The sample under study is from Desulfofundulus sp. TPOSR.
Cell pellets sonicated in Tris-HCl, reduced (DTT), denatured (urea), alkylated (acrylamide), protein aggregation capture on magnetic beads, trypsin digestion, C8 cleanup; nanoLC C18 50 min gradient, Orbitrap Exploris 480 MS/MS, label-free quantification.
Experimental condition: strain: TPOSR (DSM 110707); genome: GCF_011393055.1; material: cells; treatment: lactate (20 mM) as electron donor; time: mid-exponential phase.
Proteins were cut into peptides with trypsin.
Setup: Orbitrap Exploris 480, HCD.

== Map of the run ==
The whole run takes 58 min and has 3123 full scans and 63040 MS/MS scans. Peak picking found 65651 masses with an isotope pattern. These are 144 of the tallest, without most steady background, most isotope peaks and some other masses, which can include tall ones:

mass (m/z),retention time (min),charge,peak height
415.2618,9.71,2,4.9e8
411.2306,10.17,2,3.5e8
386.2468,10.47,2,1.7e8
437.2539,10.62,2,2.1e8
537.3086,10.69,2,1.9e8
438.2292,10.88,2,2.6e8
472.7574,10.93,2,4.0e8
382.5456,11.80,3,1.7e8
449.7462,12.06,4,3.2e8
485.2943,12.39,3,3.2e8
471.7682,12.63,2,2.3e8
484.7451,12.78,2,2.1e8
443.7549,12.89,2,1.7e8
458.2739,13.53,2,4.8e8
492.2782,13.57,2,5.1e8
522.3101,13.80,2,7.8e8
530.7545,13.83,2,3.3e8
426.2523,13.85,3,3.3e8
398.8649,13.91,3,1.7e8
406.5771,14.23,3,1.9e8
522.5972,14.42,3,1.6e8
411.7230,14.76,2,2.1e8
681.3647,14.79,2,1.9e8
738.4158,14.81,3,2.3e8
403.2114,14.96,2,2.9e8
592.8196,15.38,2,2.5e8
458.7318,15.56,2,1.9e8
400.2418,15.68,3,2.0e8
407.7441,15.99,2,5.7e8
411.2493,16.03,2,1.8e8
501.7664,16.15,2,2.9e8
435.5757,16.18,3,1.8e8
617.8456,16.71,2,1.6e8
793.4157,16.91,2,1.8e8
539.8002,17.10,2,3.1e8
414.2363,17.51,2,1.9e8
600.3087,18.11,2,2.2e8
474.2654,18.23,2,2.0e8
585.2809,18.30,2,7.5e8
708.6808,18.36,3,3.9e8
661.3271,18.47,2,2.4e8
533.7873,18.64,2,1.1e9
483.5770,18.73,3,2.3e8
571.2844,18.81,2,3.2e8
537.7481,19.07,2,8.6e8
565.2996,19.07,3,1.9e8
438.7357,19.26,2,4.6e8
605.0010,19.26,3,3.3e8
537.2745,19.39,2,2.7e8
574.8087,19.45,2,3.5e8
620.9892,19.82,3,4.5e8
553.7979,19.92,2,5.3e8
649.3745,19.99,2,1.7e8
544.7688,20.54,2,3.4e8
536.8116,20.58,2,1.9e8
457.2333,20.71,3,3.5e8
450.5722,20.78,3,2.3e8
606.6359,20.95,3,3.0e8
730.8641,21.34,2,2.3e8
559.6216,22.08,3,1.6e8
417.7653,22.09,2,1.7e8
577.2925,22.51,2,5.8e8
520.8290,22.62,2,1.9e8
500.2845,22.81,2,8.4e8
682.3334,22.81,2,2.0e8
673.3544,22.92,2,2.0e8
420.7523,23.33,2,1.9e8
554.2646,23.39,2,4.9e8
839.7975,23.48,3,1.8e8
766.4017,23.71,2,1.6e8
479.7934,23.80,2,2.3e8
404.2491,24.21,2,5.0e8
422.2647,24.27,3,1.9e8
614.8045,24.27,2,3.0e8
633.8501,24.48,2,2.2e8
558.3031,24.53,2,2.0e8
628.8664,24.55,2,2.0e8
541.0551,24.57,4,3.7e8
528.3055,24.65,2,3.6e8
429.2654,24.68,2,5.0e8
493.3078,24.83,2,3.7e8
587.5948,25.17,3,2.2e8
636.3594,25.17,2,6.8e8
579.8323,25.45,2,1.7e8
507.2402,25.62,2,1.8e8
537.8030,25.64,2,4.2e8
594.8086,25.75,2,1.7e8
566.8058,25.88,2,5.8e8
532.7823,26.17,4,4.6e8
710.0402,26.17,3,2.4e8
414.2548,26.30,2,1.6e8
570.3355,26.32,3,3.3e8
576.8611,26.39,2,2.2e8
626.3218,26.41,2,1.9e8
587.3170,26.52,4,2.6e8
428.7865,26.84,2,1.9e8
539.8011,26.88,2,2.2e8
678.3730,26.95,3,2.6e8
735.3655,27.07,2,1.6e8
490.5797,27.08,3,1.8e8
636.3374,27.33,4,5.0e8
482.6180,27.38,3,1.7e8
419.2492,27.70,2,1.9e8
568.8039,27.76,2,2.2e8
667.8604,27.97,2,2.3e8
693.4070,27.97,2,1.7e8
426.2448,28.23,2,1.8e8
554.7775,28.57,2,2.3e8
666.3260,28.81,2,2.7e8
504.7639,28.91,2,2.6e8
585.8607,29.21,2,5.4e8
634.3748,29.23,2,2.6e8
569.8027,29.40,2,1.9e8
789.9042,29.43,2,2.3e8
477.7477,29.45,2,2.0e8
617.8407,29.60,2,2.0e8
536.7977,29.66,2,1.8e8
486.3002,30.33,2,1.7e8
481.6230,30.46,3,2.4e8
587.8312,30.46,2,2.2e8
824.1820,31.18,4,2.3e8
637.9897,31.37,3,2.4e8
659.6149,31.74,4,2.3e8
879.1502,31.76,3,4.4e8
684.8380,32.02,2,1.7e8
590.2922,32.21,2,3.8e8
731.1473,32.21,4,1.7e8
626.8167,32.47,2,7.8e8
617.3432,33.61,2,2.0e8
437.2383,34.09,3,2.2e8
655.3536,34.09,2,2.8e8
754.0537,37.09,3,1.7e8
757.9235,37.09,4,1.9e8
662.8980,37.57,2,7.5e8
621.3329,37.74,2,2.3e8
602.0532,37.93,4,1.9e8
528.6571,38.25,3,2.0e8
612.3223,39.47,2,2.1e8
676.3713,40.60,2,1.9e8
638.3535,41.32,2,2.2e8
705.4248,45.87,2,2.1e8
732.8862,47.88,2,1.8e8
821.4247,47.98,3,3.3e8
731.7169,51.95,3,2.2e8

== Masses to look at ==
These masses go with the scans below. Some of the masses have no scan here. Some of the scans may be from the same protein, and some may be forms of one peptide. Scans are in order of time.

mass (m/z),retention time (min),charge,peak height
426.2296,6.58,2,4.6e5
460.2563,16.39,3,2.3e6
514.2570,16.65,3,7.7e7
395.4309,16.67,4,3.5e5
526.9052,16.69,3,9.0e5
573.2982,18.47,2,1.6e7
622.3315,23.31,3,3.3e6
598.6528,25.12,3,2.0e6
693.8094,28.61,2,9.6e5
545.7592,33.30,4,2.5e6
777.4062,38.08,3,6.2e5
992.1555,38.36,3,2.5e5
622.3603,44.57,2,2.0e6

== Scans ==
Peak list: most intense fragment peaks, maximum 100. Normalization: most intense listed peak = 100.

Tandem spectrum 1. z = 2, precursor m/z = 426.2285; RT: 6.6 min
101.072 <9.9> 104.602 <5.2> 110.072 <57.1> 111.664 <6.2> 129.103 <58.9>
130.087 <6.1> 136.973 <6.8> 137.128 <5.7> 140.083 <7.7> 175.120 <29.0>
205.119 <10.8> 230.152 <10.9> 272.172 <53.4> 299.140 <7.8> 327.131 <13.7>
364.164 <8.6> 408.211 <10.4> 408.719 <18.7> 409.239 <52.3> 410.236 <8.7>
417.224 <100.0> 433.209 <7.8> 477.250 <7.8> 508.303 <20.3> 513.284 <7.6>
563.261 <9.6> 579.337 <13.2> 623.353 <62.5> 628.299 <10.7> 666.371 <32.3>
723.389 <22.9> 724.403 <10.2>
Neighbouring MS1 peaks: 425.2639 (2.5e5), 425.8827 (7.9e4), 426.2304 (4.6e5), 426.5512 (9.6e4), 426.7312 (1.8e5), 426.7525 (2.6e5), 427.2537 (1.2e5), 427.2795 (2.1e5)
Potential peptides: {"QGSAVHPR": "99%"}
Labelled peaks: [(101.072, "a1"), (110.072, "H immonium"), (175.120, "y1"), (272.172, "y2"), (327.131, "b4-NH3"), (417.224, "precursor-H2O++"), (508.303, "y4"), (563.261, "b6-NH3"), (579.337, "y5"), (666.371, "y6"), (723.389, "y7")]

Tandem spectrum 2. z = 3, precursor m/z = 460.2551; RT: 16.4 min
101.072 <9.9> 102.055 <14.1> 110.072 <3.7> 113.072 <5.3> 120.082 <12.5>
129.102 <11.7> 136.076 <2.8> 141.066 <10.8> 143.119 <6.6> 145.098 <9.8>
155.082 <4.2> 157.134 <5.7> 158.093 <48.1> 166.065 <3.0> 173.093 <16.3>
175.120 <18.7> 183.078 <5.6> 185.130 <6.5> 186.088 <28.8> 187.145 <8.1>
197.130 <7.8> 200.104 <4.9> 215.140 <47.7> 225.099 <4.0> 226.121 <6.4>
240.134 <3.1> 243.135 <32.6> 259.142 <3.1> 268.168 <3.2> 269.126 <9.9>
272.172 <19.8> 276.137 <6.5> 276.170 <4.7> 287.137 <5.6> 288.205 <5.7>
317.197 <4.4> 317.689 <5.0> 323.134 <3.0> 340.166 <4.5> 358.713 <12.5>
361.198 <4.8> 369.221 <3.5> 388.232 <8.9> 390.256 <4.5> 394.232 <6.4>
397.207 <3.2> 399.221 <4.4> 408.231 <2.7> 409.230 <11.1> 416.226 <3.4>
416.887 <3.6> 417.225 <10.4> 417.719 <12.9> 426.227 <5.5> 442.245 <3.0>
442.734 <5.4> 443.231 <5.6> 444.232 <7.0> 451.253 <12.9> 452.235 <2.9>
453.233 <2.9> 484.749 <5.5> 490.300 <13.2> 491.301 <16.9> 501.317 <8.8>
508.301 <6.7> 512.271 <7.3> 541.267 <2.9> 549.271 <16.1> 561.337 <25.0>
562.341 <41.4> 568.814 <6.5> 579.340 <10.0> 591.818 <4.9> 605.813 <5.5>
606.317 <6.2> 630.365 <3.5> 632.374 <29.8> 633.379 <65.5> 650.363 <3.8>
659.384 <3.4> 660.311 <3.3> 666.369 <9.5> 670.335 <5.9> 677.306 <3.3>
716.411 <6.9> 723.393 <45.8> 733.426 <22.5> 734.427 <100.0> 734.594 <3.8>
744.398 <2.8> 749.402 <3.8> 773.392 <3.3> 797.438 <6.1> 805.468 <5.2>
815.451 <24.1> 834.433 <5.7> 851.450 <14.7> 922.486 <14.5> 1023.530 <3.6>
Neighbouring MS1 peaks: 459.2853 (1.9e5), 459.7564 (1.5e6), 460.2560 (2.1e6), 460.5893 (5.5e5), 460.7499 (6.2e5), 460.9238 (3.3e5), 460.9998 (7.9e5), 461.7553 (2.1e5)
Relative to scan 1, this peptide measures about 527.30 Da heavier. The peaks in common include scan 1's y1, y2, y4, y5, y6 and y7.
Potential peptides: {"IELTAQGSAVHPR": "99%"}
Labelled peaks: [(101.072, "Q immonium"), (102.055, "E immonium"), (110.072, "H immonium"), (158.093, "y1-NH3"), (175.120, "y1"), (215.140, "a2"), (243.135, "b2"), (272.172, "y2"), (409.230, "y3"), (417.225, "y8-H2O++"), (417.719, "y8-NH3++"), (426.227, "y8++"), (453.233, "y9-NH3++"), (508.301, "y4"), (512.271, "y10++"), (568.814, "y11++"), (579.340, "y5"), (666.369, "y6"), (723.393, "y7"), (834.433, "y8-NH3"), (851.450, "y8"), (922.486, "y9"), (1023.530, "y10")]

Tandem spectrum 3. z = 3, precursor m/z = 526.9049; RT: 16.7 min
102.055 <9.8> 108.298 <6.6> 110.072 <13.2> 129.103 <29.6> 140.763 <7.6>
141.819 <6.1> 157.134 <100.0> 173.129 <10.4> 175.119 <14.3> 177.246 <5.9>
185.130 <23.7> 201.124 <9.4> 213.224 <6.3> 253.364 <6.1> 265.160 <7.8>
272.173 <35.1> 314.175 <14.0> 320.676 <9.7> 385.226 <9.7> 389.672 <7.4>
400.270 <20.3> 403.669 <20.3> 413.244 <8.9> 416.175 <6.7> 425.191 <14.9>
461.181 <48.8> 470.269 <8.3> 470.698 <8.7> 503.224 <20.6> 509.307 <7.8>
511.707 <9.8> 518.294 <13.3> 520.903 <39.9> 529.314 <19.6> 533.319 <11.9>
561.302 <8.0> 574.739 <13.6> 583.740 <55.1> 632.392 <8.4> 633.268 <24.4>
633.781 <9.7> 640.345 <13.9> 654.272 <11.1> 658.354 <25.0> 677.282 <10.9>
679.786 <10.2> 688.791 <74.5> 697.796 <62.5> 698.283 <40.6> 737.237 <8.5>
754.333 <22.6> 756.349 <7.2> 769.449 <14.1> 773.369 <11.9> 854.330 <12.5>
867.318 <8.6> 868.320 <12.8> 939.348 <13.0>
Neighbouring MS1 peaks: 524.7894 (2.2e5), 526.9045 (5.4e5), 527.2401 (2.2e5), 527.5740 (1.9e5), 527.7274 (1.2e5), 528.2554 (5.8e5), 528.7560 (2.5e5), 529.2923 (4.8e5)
Potential peptides: {"AIEVPEEDEEKPR plus a calcium ion in place of two protons (+37.947 Da), site not determined": "90%"}
Labelled peaks: [(102.055, "E immonium"), (157.134, "a2"), (175.119, "y1"), (185.130, "b2"), (265.160, "y4++"), (272.173, "y2"), (314.175, "b3"), (320.676, "y5-H2O++"), (400.270, "y3"), (413.244, "b4"), (503.224, "y12+++"), (520.903, "precursor-H2O+++"), (529.314, "y4"), (574.739, "y9-H2O++"), (583.740, "y9++"), (633.268, "y10++"), (640.345, "y5-H2O"), (654.272, "b11++"), (658.354, "y5"), (677.282, "b6"), (688.791, "y11-H2O++"), (697.796, "y11++"), (754.333, "y12++"), (756.349, "y6-NH3"), (773.369, "y6")]

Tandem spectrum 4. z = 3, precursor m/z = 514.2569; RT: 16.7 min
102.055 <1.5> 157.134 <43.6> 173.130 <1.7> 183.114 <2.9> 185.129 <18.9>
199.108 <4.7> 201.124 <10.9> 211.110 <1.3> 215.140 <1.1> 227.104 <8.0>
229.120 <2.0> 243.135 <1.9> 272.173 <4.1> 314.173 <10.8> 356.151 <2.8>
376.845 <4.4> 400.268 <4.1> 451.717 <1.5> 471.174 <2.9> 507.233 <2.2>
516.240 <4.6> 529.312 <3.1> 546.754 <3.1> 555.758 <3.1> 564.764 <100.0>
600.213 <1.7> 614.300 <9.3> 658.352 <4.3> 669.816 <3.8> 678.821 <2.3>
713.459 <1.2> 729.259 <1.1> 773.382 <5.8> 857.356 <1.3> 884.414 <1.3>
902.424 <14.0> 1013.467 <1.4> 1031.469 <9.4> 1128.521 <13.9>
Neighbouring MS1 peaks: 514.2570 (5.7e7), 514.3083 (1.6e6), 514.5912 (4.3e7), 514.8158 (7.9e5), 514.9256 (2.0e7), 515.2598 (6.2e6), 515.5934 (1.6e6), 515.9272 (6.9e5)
Relative to scan 3, the neutral mass is about 37.94 Da lighter. Shared peaks include scan 3's b2, b3, y2, y3, y4, y5 and y6. Shifted by that mass, divided by the ion's charge: that scan's y9++ to 564.764, y10++ to 614.300, y11++ to 678.821.
Potential peptides: {"AIEVPEEDEEKPR": "99%"}
Labelled peaks: [(102.055, "E immonium"), (157.134, "a2"), (185.129, "b2"), (199.108, "internal-PE-CO"), (201.124, "internal-EV-CO"), (211.110, "internal-EV-H2O"), (215.140, "internal-IE-CO"), (227.104, "internal-PE"), (229.120, "internal-EV"), (243.135, "internal-IE"), (272.173, "y2"), (314.173, "b3"), (400.268, "y3"), (451.717, "y7++"), (471.174, "internal-PEED"), (507.233, "y8-H2O++"), (516.240, "y8++"), (529.312, "y4"), (555.758, "y9-H2O++"), (564.764, "y9++"), (614.300, "y10++"), (658.352, "y5"), (669.816, "y11-H2O++"), (678.821, "y11++"), (729.259, "internal-PEEDEE"), (773.382, "y6"), (884.414, "y7-H2O"), (902.424, "y7"), (1013.467, "y8-H2O"), (1031.469, "y8"), (1128.521, "y9")]

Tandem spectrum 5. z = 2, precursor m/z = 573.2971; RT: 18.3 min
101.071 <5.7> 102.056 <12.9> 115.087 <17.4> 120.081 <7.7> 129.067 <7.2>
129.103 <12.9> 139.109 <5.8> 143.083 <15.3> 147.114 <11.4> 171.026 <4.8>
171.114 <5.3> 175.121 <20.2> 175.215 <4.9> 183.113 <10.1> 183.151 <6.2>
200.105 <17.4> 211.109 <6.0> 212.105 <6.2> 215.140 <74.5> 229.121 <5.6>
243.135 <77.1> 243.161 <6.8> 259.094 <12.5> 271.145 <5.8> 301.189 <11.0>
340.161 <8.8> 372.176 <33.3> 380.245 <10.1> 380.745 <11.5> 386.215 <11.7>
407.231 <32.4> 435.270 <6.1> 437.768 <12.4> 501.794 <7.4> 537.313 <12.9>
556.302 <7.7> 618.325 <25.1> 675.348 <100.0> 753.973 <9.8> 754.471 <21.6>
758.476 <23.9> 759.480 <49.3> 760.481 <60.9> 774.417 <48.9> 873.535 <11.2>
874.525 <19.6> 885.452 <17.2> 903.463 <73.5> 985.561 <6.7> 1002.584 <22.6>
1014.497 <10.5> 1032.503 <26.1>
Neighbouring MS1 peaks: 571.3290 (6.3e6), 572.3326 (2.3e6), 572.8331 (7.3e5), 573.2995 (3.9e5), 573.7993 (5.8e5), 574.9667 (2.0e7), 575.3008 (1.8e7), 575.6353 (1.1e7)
Potential peptides: {"LEEVGPNPYK": "99%"}
Labelled peaks: [(102.056, "E immonium"), (129.103, "y1-H2O"), (147.114, "y1"), (211.109, "internal-EV-H2O"), (212.105, "internal-PN"), (215.140, "a2"), (229.121, "internal-EV"), (243.135, "b2"), (259.094, "internal-EE"), (372.176, "b3"), (407.231, "y3"), (618.325, "y5"), (675.348, "y6"), (774.417, "y7"), (885.452, "y8-H2O"), (903.463, "y8"), (1014.497, "y9-H2O"), (1032.503, "y9")]

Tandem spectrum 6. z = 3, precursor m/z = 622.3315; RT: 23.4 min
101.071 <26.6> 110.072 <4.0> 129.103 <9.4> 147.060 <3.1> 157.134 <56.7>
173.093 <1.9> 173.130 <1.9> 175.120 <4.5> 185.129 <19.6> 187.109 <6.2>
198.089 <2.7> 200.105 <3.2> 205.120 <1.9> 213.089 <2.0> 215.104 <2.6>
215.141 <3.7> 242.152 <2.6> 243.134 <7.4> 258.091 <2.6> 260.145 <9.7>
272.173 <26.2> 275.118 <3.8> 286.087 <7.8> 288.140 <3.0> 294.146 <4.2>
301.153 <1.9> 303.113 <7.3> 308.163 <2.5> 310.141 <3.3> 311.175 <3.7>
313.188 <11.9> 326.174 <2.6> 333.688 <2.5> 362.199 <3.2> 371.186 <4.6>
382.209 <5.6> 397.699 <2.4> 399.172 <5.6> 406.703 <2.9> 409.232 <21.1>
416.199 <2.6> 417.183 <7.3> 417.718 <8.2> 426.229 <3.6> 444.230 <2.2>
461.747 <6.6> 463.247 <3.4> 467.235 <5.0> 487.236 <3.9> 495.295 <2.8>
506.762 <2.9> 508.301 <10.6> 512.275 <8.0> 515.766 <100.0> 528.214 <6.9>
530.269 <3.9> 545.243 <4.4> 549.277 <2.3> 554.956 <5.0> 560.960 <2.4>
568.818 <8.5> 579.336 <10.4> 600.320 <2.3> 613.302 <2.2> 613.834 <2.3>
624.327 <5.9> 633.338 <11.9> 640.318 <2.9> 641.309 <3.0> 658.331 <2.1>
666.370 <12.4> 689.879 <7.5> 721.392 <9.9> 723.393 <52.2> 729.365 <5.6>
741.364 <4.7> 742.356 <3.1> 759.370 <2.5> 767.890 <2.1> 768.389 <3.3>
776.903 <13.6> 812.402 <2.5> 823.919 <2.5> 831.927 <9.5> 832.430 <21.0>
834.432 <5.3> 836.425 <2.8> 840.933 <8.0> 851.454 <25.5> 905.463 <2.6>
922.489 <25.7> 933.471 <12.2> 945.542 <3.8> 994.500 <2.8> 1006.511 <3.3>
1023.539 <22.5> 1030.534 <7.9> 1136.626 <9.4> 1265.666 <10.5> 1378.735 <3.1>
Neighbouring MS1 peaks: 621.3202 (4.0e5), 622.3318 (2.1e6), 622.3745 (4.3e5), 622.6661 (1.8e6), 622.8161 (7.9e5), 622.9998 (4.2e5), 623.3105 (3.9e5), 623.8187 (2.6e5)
Against scan 2, the neutral mass is about 486.23 Da heavier. Shared peaks include that scan's y6, y7, y8, y8++, y9, y10, y10++ and y11++. Shifted by that mass: that scan's b2 to 729.365 (b6 here).
Potential peptides: {"AIQC(pam)IELTAQGSAVHPR": "99%"}
Labelled peaks: [(101.071, "Q immonium"), (110.072, "H immonium"), (157.134, "a2"), (173.093, "internal-TA"), (175.120, "y1"), (185.129, "b2"), (200.105, "internal-AQ"), (205.120, "y3++"), (215.141, "internal-LT"), (242.152, "internal-IQ"), (243.134, "internal-IE"), (260.145, "internal-C(pam)I-CO"), (272.173, "y2"), (275.118, "internal-QC(pam)-CO"), (288.140, "internal-C(pam)I"), (301.153, "internal-TAQ"), (303.113, "internal-QC(pam)"), (313.188, "b3"), (333.688, "y6++"), (362.199, "y7++"), (399.172, "internal-C(pam)IE-H2O"), (409.232, "y3"), (416.199, "internal-IQC(pam)"), (417.183, "internal-C(pam)IE"), (417.718, "y8-NH3++"), (426.229, "y8++"), (461.747, "y9++"), (487.236, "b4"), (508.301, "y4"), (512.275, "y10++"), (530.269, "internal-C(pam)IEL"), (545.243, "internal-QC(pam)IE"), (560.960, "y15+++"), (568.818, "y11++"), (579.336, "y5"), (600.320, "b5"), (624.327, "y12-H2O++"), (633.338, "y12++"), (666.370, "y6"), (689.879, "y13++"), (723.393, "y7"), (729.365, "b6"), (767.890, "y14-H2O++"), (768.389, "y14-NH3++"), (776.903, "y14++"), (831.927, "y15-H2O++"), (834.432, "y8-NH3"), (840.933, "y15++"), (851.454, "y8"), (905.463, "y9-NH3"), (922.489, "y9"), (1006.511, "y10-NH3"), (1023.539, "y10"), (1136.626, "y11"), (1265.666, "y12"), (1378.735, "y13")]

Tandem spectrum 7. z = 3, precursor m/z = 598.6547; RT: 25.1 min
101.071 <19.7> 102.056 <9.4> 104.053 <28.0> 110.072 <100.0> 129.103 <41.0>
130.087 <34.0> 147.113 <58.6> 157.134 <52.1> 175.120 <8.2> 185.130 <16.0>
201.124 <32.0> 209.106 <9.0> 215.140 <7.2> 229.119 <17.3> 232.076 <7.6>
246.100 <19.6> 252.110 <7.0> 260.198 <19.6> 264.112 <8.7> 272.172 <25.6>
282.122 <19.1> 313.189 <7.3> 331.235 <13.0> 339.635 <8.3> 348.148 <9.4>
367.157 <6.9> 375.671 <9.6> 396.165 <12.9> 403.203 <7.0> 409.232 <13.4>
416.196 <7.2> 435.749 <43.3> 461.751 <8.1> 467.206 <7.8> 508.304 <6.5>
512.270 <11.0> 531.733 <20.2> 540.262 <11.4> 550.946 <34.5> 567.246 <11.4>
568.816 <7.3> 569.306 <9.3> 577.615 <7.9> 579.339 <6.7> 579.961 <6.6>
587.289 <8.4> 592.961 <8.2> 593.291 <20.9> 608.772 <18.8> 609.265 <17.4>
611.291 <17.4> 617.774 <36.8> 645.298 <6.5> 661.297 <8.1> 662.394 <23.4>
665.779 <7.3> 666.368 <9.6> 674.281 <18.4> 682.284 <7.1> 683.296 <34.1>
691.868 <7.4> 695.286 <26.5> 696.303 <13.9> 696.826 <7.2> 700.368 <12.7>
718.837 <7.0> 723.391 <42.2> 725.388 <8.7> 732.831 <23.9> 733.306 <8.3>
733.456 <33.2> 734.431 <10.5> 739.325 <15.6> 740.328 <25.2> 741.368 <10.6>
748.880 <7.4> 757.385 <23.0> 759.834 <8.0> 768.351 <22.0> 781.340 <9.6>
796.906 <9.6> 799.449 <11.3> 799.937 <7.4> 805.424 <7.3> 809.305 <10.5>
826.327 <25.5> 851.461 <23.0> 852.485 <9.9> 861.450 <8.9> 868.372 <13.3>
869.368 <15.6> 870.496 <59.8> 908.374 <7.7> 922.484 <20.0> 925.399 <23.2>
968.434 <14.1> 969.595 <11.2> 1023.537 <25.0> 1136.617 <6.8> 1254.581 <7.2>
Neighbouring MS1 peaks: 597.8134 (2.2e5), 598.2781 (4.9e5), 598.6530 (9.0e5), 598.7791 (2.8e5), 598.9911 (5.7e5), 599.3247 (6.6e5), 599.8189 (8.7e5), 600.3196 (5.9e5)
Relative to scan 6, the neutral mass is about 71.03 Da lighter. Recurring here: that scan's y7, y8, y9, y9++, y10, y10++, y11 and y11++. Moved by the same mass, divided by the ion's charge: that scan's b4 to 416.196, y15++ to 805.424.
Potential peptides: {"AIQCIELTAQGSAVHPR": "99%"}
Labelled peaks: [(101.071, "Q immonium"), (102.056, "E immonium"), (110.072, "H immonium"), (157.134, "a2"), (175.120, "y1"), (185.130, "b2"), (272.172, "y2"), (313.189, "b3"), (409.232, "y3"), (416.196, "b4"), (461.751, "y9++"), (508.304, "y4"), (512.270, "y10++"), (568.816, "y11++"), (579.339, "y5"), (666.368, "y6"), (723.391, "y7"), (741.368, "y14++"), (796.906, "y15-NH3++"), (805.424, "y15++"), (851.461, "y8"), (922.484, "y9"), (1023.537, "y10"), (1136.617, "y11")]

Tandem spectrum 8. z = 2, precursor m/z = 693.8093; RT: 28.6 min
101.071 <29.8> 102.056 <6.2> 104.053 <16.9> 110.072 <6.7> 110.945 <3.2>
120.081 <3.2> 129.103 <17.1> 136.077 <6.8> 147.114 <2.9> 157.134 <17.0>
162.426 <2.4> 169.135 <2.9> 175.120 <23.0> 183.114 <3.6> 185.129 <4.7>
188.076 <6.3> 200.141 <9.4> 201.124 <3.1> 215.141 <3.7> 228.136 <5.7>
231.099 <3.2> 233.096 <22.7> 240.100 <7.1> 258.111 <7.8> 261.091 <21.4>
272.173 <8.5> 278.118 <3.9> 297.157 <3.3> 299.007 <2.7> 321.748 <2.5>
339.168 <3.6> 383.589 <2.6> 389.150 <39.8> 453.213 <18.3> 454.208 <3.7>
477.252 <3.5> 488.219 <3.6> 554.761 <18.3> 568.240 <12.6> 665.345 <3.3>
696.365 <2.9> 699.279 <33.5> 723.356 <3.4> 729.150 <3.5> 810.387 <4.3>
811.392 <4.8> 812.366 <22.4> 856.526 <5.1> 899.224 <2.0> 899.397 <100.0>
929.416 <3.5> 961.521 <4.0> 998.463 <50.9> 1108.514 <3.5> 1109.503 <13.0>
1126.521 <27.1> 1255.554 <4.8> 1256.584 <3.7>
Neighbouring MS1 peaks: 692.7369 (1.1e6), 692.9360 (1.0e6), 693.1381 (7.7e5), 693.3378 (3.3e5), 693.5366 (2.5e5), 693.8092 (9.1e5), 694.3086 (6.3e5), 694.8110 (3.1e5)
Potential peptides: {"MEQVSIMDYDR": "99%"}
Labelled peaks: [(101.071, "Q immonium"), (102.056, "E immonium"), (104.053, "M immonium"), (136.077, "Y immonium"), (175.120, "y1"), (183.114, "internal-SI-H2O"), (200.141, "internal-QV-CO"), (201.124, "internal-SI"), (228.136, "internal-QV"), (233.096, "a2"), (240.100, "internal-EQ-H2O"), (258.111, "internal-EQ"), (261.091, "b2"), (389.150, "b3"), (453.213, "y3"), (488.219, "b4"), (554.761, "y9-H2O++"), (568.240, "y4"), (699.279, "y5"), (812.366, "y6"), (899.397, "y7"), (998.463, "y8"), (1108.514, "y9-H2O"), (1109.503, "y9-NH3"), (1126.521, "y9"), (1255.554, "y10")]

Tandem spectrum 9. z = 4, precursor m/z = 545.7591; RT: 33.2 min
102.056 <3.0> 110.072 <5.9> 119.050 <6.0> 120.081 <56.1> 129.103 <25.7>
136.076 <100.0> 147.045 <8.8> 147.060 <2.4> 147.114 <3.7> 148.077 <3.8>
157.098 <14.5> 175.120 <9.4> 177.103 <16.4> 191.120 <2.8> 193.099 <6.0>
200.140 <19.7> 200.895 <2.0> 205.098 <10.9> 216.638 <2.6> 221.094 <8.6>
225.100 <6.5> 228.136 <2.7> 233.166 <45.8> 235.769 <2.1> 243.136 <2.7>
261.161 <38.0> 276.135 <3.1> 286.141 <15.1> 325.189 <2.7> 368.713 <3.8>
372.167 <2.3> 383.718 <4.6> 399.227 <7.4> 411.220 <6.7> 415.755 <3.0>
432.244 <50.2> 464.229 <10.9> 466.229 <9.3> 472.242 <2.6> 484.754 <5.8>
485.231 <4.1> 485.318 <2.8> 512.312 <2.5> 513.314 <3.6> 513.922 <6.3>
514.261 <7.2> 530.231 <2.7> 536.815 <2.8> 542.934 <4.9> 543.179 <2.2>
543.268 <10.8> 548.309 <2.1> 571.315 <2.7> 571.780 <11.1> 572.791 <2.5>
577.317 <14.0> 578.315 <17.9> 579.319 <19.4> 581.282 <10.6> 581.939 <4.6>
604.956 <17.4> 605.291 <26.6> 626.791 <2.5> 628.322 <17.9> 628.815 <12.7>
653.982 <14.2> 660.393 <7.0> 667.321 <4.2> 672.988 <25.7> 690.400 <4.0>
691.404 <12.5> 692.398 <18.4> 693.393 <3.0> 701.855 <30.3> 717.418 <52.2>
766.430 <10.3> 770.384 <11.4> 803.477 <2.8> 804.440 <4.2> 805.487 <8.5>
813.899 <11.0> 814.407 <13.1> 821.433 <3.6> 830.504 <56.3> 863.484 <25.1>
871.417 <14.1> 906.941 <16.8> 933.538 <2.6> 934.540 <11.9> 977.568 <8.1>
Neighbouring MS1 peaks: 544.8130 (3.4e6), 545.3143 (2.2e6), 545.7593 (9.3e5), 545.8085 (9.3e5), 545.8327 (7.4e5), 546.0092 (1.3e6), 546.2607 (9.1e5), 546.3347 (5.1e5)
Potential peptides: {"YGFADSHFIC(pam)FPYETRR": "99%"}
Labelled peaks: [(102.056, "E immonium"), (110.072, "H immonium"), (120.081, "F immonium"), (136.076, "Y immonium"), (175.120, "y1"), (193.099, "a2"), (216.638, "y3++"), (221.094, "b2"), (276.135, "internal-GFA"), (372.167, "internal-SHF"), (411.220, "y6++"), (484.754, "y7++"), (513.922, "y11+++"), (514.261, "y11+++ isotope"), (542.934, "y12+++"), (571.780, "y8++"), (581.282, "y13+++"), (604.956, "y14+++"), (605.291, "y14+++ isotope"), (628.322, "y9++"), (653.982, "y15+++"), (672.988, "y16+++"), (701.855, "y10++"), (770.384, "y11++"), (813.899, "y12++"), (814.407, "y12++ isotope"), (821.433, "y6"), (871.417, "y13++"), (906.941, "y14++")]
Further peaks fit a co-eluting peptide: GVELIIGMTR, charge 2, m/z 544.81; its peaks: b2 157.098, b3 286.141, b4 399.227, y4 464.229, b5 512.312, y5 577.317, y6 690.400

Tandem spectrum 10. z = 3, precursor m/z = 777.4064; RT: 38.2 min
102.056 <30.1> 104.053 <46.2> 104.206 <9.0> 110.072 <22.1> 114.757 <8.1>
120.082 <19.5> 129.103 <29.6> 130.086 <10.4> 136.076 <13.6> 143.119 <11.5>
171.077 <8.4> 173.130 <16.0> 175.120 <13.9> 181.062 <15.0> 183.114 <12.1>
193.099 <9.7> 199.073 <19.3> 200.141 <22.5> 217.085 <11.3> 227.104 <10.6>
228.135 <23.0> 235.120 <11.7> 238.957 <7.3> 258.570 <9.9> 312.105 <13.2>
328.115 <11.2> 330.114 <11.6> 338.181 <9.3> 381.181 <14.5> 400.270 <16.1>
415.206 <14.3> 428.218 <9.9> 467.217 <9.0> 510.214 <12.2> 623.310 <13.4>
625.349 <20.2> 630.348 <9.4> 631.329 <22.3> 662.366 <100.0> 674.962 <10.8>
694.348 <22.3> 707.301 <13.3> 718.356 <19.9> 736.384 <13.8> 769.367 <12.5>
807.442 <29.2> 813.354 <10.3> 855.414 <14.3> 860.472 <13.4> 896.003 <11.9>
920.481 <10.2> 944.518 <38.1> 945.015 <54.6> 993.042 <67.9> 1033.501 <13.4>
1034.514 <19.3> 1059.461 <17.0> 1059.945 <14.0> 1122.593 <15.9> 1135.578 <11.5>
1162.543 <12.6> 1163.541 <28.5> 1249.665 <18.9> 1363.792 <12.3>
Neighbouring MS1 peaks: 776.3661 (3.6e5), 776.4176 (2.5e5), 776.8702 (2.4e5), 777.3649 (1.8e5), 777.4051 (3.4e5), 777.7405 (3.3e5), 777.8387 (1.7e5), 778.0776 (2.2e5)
Potential peptides: {"ESEPPADEIIKSNILNLEYR": "99%"}
Labelled peaks: [(102.056, "a1"), (136.076, "Y immonium"), (175.120, "y1"), (199.073, "b2-H2O"), (217.085, "b2"), (328.115, "b3-H2O"), (338.181, "y2"), (381.181, "internal-PPAD"), (467.217, "y3"), (623.310, "internal-PPADEI"), (625.349, "y10++"), (662.366, "y17+++"), (694.348, "y5"), (807.442, "y6"), (860.472, "y14++"), (896.003, "y15++"), (944.518, "y16++"), (945.015, "y16++ isotope"), (993.042, "y17++")]

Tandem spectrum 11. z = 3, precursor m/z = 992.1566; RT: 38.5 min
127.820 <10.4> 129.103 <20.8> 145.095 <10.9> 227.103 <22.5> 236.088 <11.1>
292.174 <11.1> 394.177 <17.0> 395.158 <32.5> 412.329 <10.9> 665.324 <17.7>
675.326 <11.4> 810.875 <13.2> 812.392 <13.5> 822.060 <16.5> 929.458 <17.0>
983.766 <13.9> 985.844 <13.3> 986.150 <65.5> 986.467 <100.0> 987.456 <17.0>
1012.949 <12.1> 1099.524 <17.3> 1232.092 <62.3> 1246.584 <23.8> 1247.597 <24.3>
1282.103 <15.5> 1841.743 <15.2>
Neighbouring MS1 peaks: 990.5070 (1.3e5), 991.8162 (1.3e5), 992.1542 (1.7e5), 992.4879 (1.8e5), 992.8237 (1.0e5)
Potential peptides: {"QGPEVPTLKYGFADSHFIC(pam)FPYETR as its M+1 isotope": "60%", "other": "40%"}
Labelled peaks: [(227.103, "internal-PE"), (395.158, "b4-NH3"), (665.324, "y5"), (812.392, "y6"), (1099.524, "y8"), (1232.092, "y20++"), (1246.584, "y9"), (1247.597, "y9 isotope")]

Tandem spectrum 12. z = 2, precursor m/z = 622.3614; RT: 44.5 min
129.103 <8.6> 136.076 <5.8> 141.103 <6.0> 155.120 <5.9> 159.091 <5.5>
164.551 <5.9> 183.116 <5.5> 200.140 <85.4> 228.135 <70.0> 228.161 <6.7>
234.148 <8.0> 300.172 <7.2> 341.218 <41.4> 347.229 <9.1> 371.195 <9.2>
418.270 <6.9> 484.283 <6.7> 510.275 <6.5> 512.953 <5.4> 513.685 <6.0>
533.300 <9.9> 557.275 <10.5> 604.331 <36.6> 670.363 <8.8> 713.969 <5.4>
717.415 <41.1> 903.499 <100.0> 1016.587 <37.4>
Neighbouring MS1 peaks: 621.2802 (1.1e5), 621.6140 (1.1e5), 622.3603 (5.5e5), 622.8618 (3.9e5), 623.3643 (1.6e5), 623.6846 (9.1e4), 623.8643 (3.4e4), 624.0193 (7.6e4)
Potential peptides: {"NLIWIADALSK": "99%"}
Labelled peaks: [(129.103, "y1-H2O"), (159.091, "W immonium"), (200.140, "a2"), (228.135, "b2"), (234.148, "y2"), (300.172, "internal-IW"), (341.218, "b3"), (347.229, "y3"), (371.195, "internal-IADA"), (418.270, "y4"), (510.275, "b4-NH3"), (533.300, "y5"), (604.331, "y6"), (717.415, "y7"), (903.499, "y8"), (1016.587, "y9")]

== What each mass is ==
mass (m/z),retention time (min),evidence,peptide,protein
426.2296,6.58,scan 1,QGSAVHPR,Putative adenylylsulfate reductase-associated electron transfer protein QmoB (A0A1M6L585)
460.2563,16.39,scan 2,IELTAQGSAVHPR,Putative adenylylsulfate reductase-associated electron transfer protein QmoB (A0A1M6L585)
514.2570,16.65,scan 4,AIEVPEEDEEKPR,Putative adenylylsulfate reductase-associated electron transfer protein QmoB (A0A1M6L585)
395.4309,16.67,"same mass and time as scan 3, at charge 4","AIEVPEEDEEKPR, carrying a calcium ion in place of two protons (+37.947 Da) at an undetermined site",Putative adenylylsulfate reductase-associated electron transfer protein QmoB (A0A1M6L585)
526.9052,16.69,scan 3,"AIEVPEEDEEKPR plus a calcium ion in place of two protons (+37.947 Da), site not determined",Putative adenylylsulfate reductase-associated electron transfer protein QmoB (A0A1M6L585)
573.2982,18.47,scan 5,LEEVGPNPYK,Putative adenylylsulfate reductase-associated electron transfer protein QmoB (A0A1M6L585)
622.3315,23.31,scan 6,AIQC(pam)IELTAQGSAVHPR,Putative adenylylsulfate reductase-associated electron transfer protein QmoB (A0A1M6L585)
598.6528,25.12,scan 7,AIQCIELTAQGSAVHPR,Putative adenylylsulfate reductase-associated electron transfer protein QmoB (A0A1M6L585)
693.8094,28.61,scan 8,MEQVSIMDYDR,Putative adenylylsulfate reductase-associated electron transfer protein QmoB (A0A1M6L585)
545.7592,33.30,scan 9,YGFADSHFIC(pam)FPYETRR,Putative adenylylsulfate reductase-associated electron transfer protein QmoB (A0A1M6L585)
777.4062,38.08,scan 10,ESEPPADEIIKSNILNLEYR,Putative adenylylsulfate reductase-associated electron transfer protein QmoB (A0A1M6L585)
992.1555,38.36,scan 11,QGPEVPTLKYGFADSHFIC(pam)FPYETR as its M+1 isotope (uncertain),"Putative adenylylsulfate reductase-associated electron transfer protein QmoB (A0A1M6L585), if the peptide is right"
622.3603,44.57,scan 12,NLIWIADALSK,Putative adenylylsulfate reductase-associated electron transfer protein QmoB (A0A1M6L585)

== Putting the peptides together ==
- Scans 1, 2, 3, 4, 5, 6, 7, 8, 9, 10 and 12: 9 peptides of Putative adenylylsulfate reductase-associated electron transfer protein QmoB (SAMN02745219_03060, A0A1M6L585, Desulfofundulus thermosubterraneus). These scans cover residues 426-445, 455-471, 500-516, 591-603, 643-653, 703-713 and 725-734 of its 736 residues. Scan 11 may belong here too.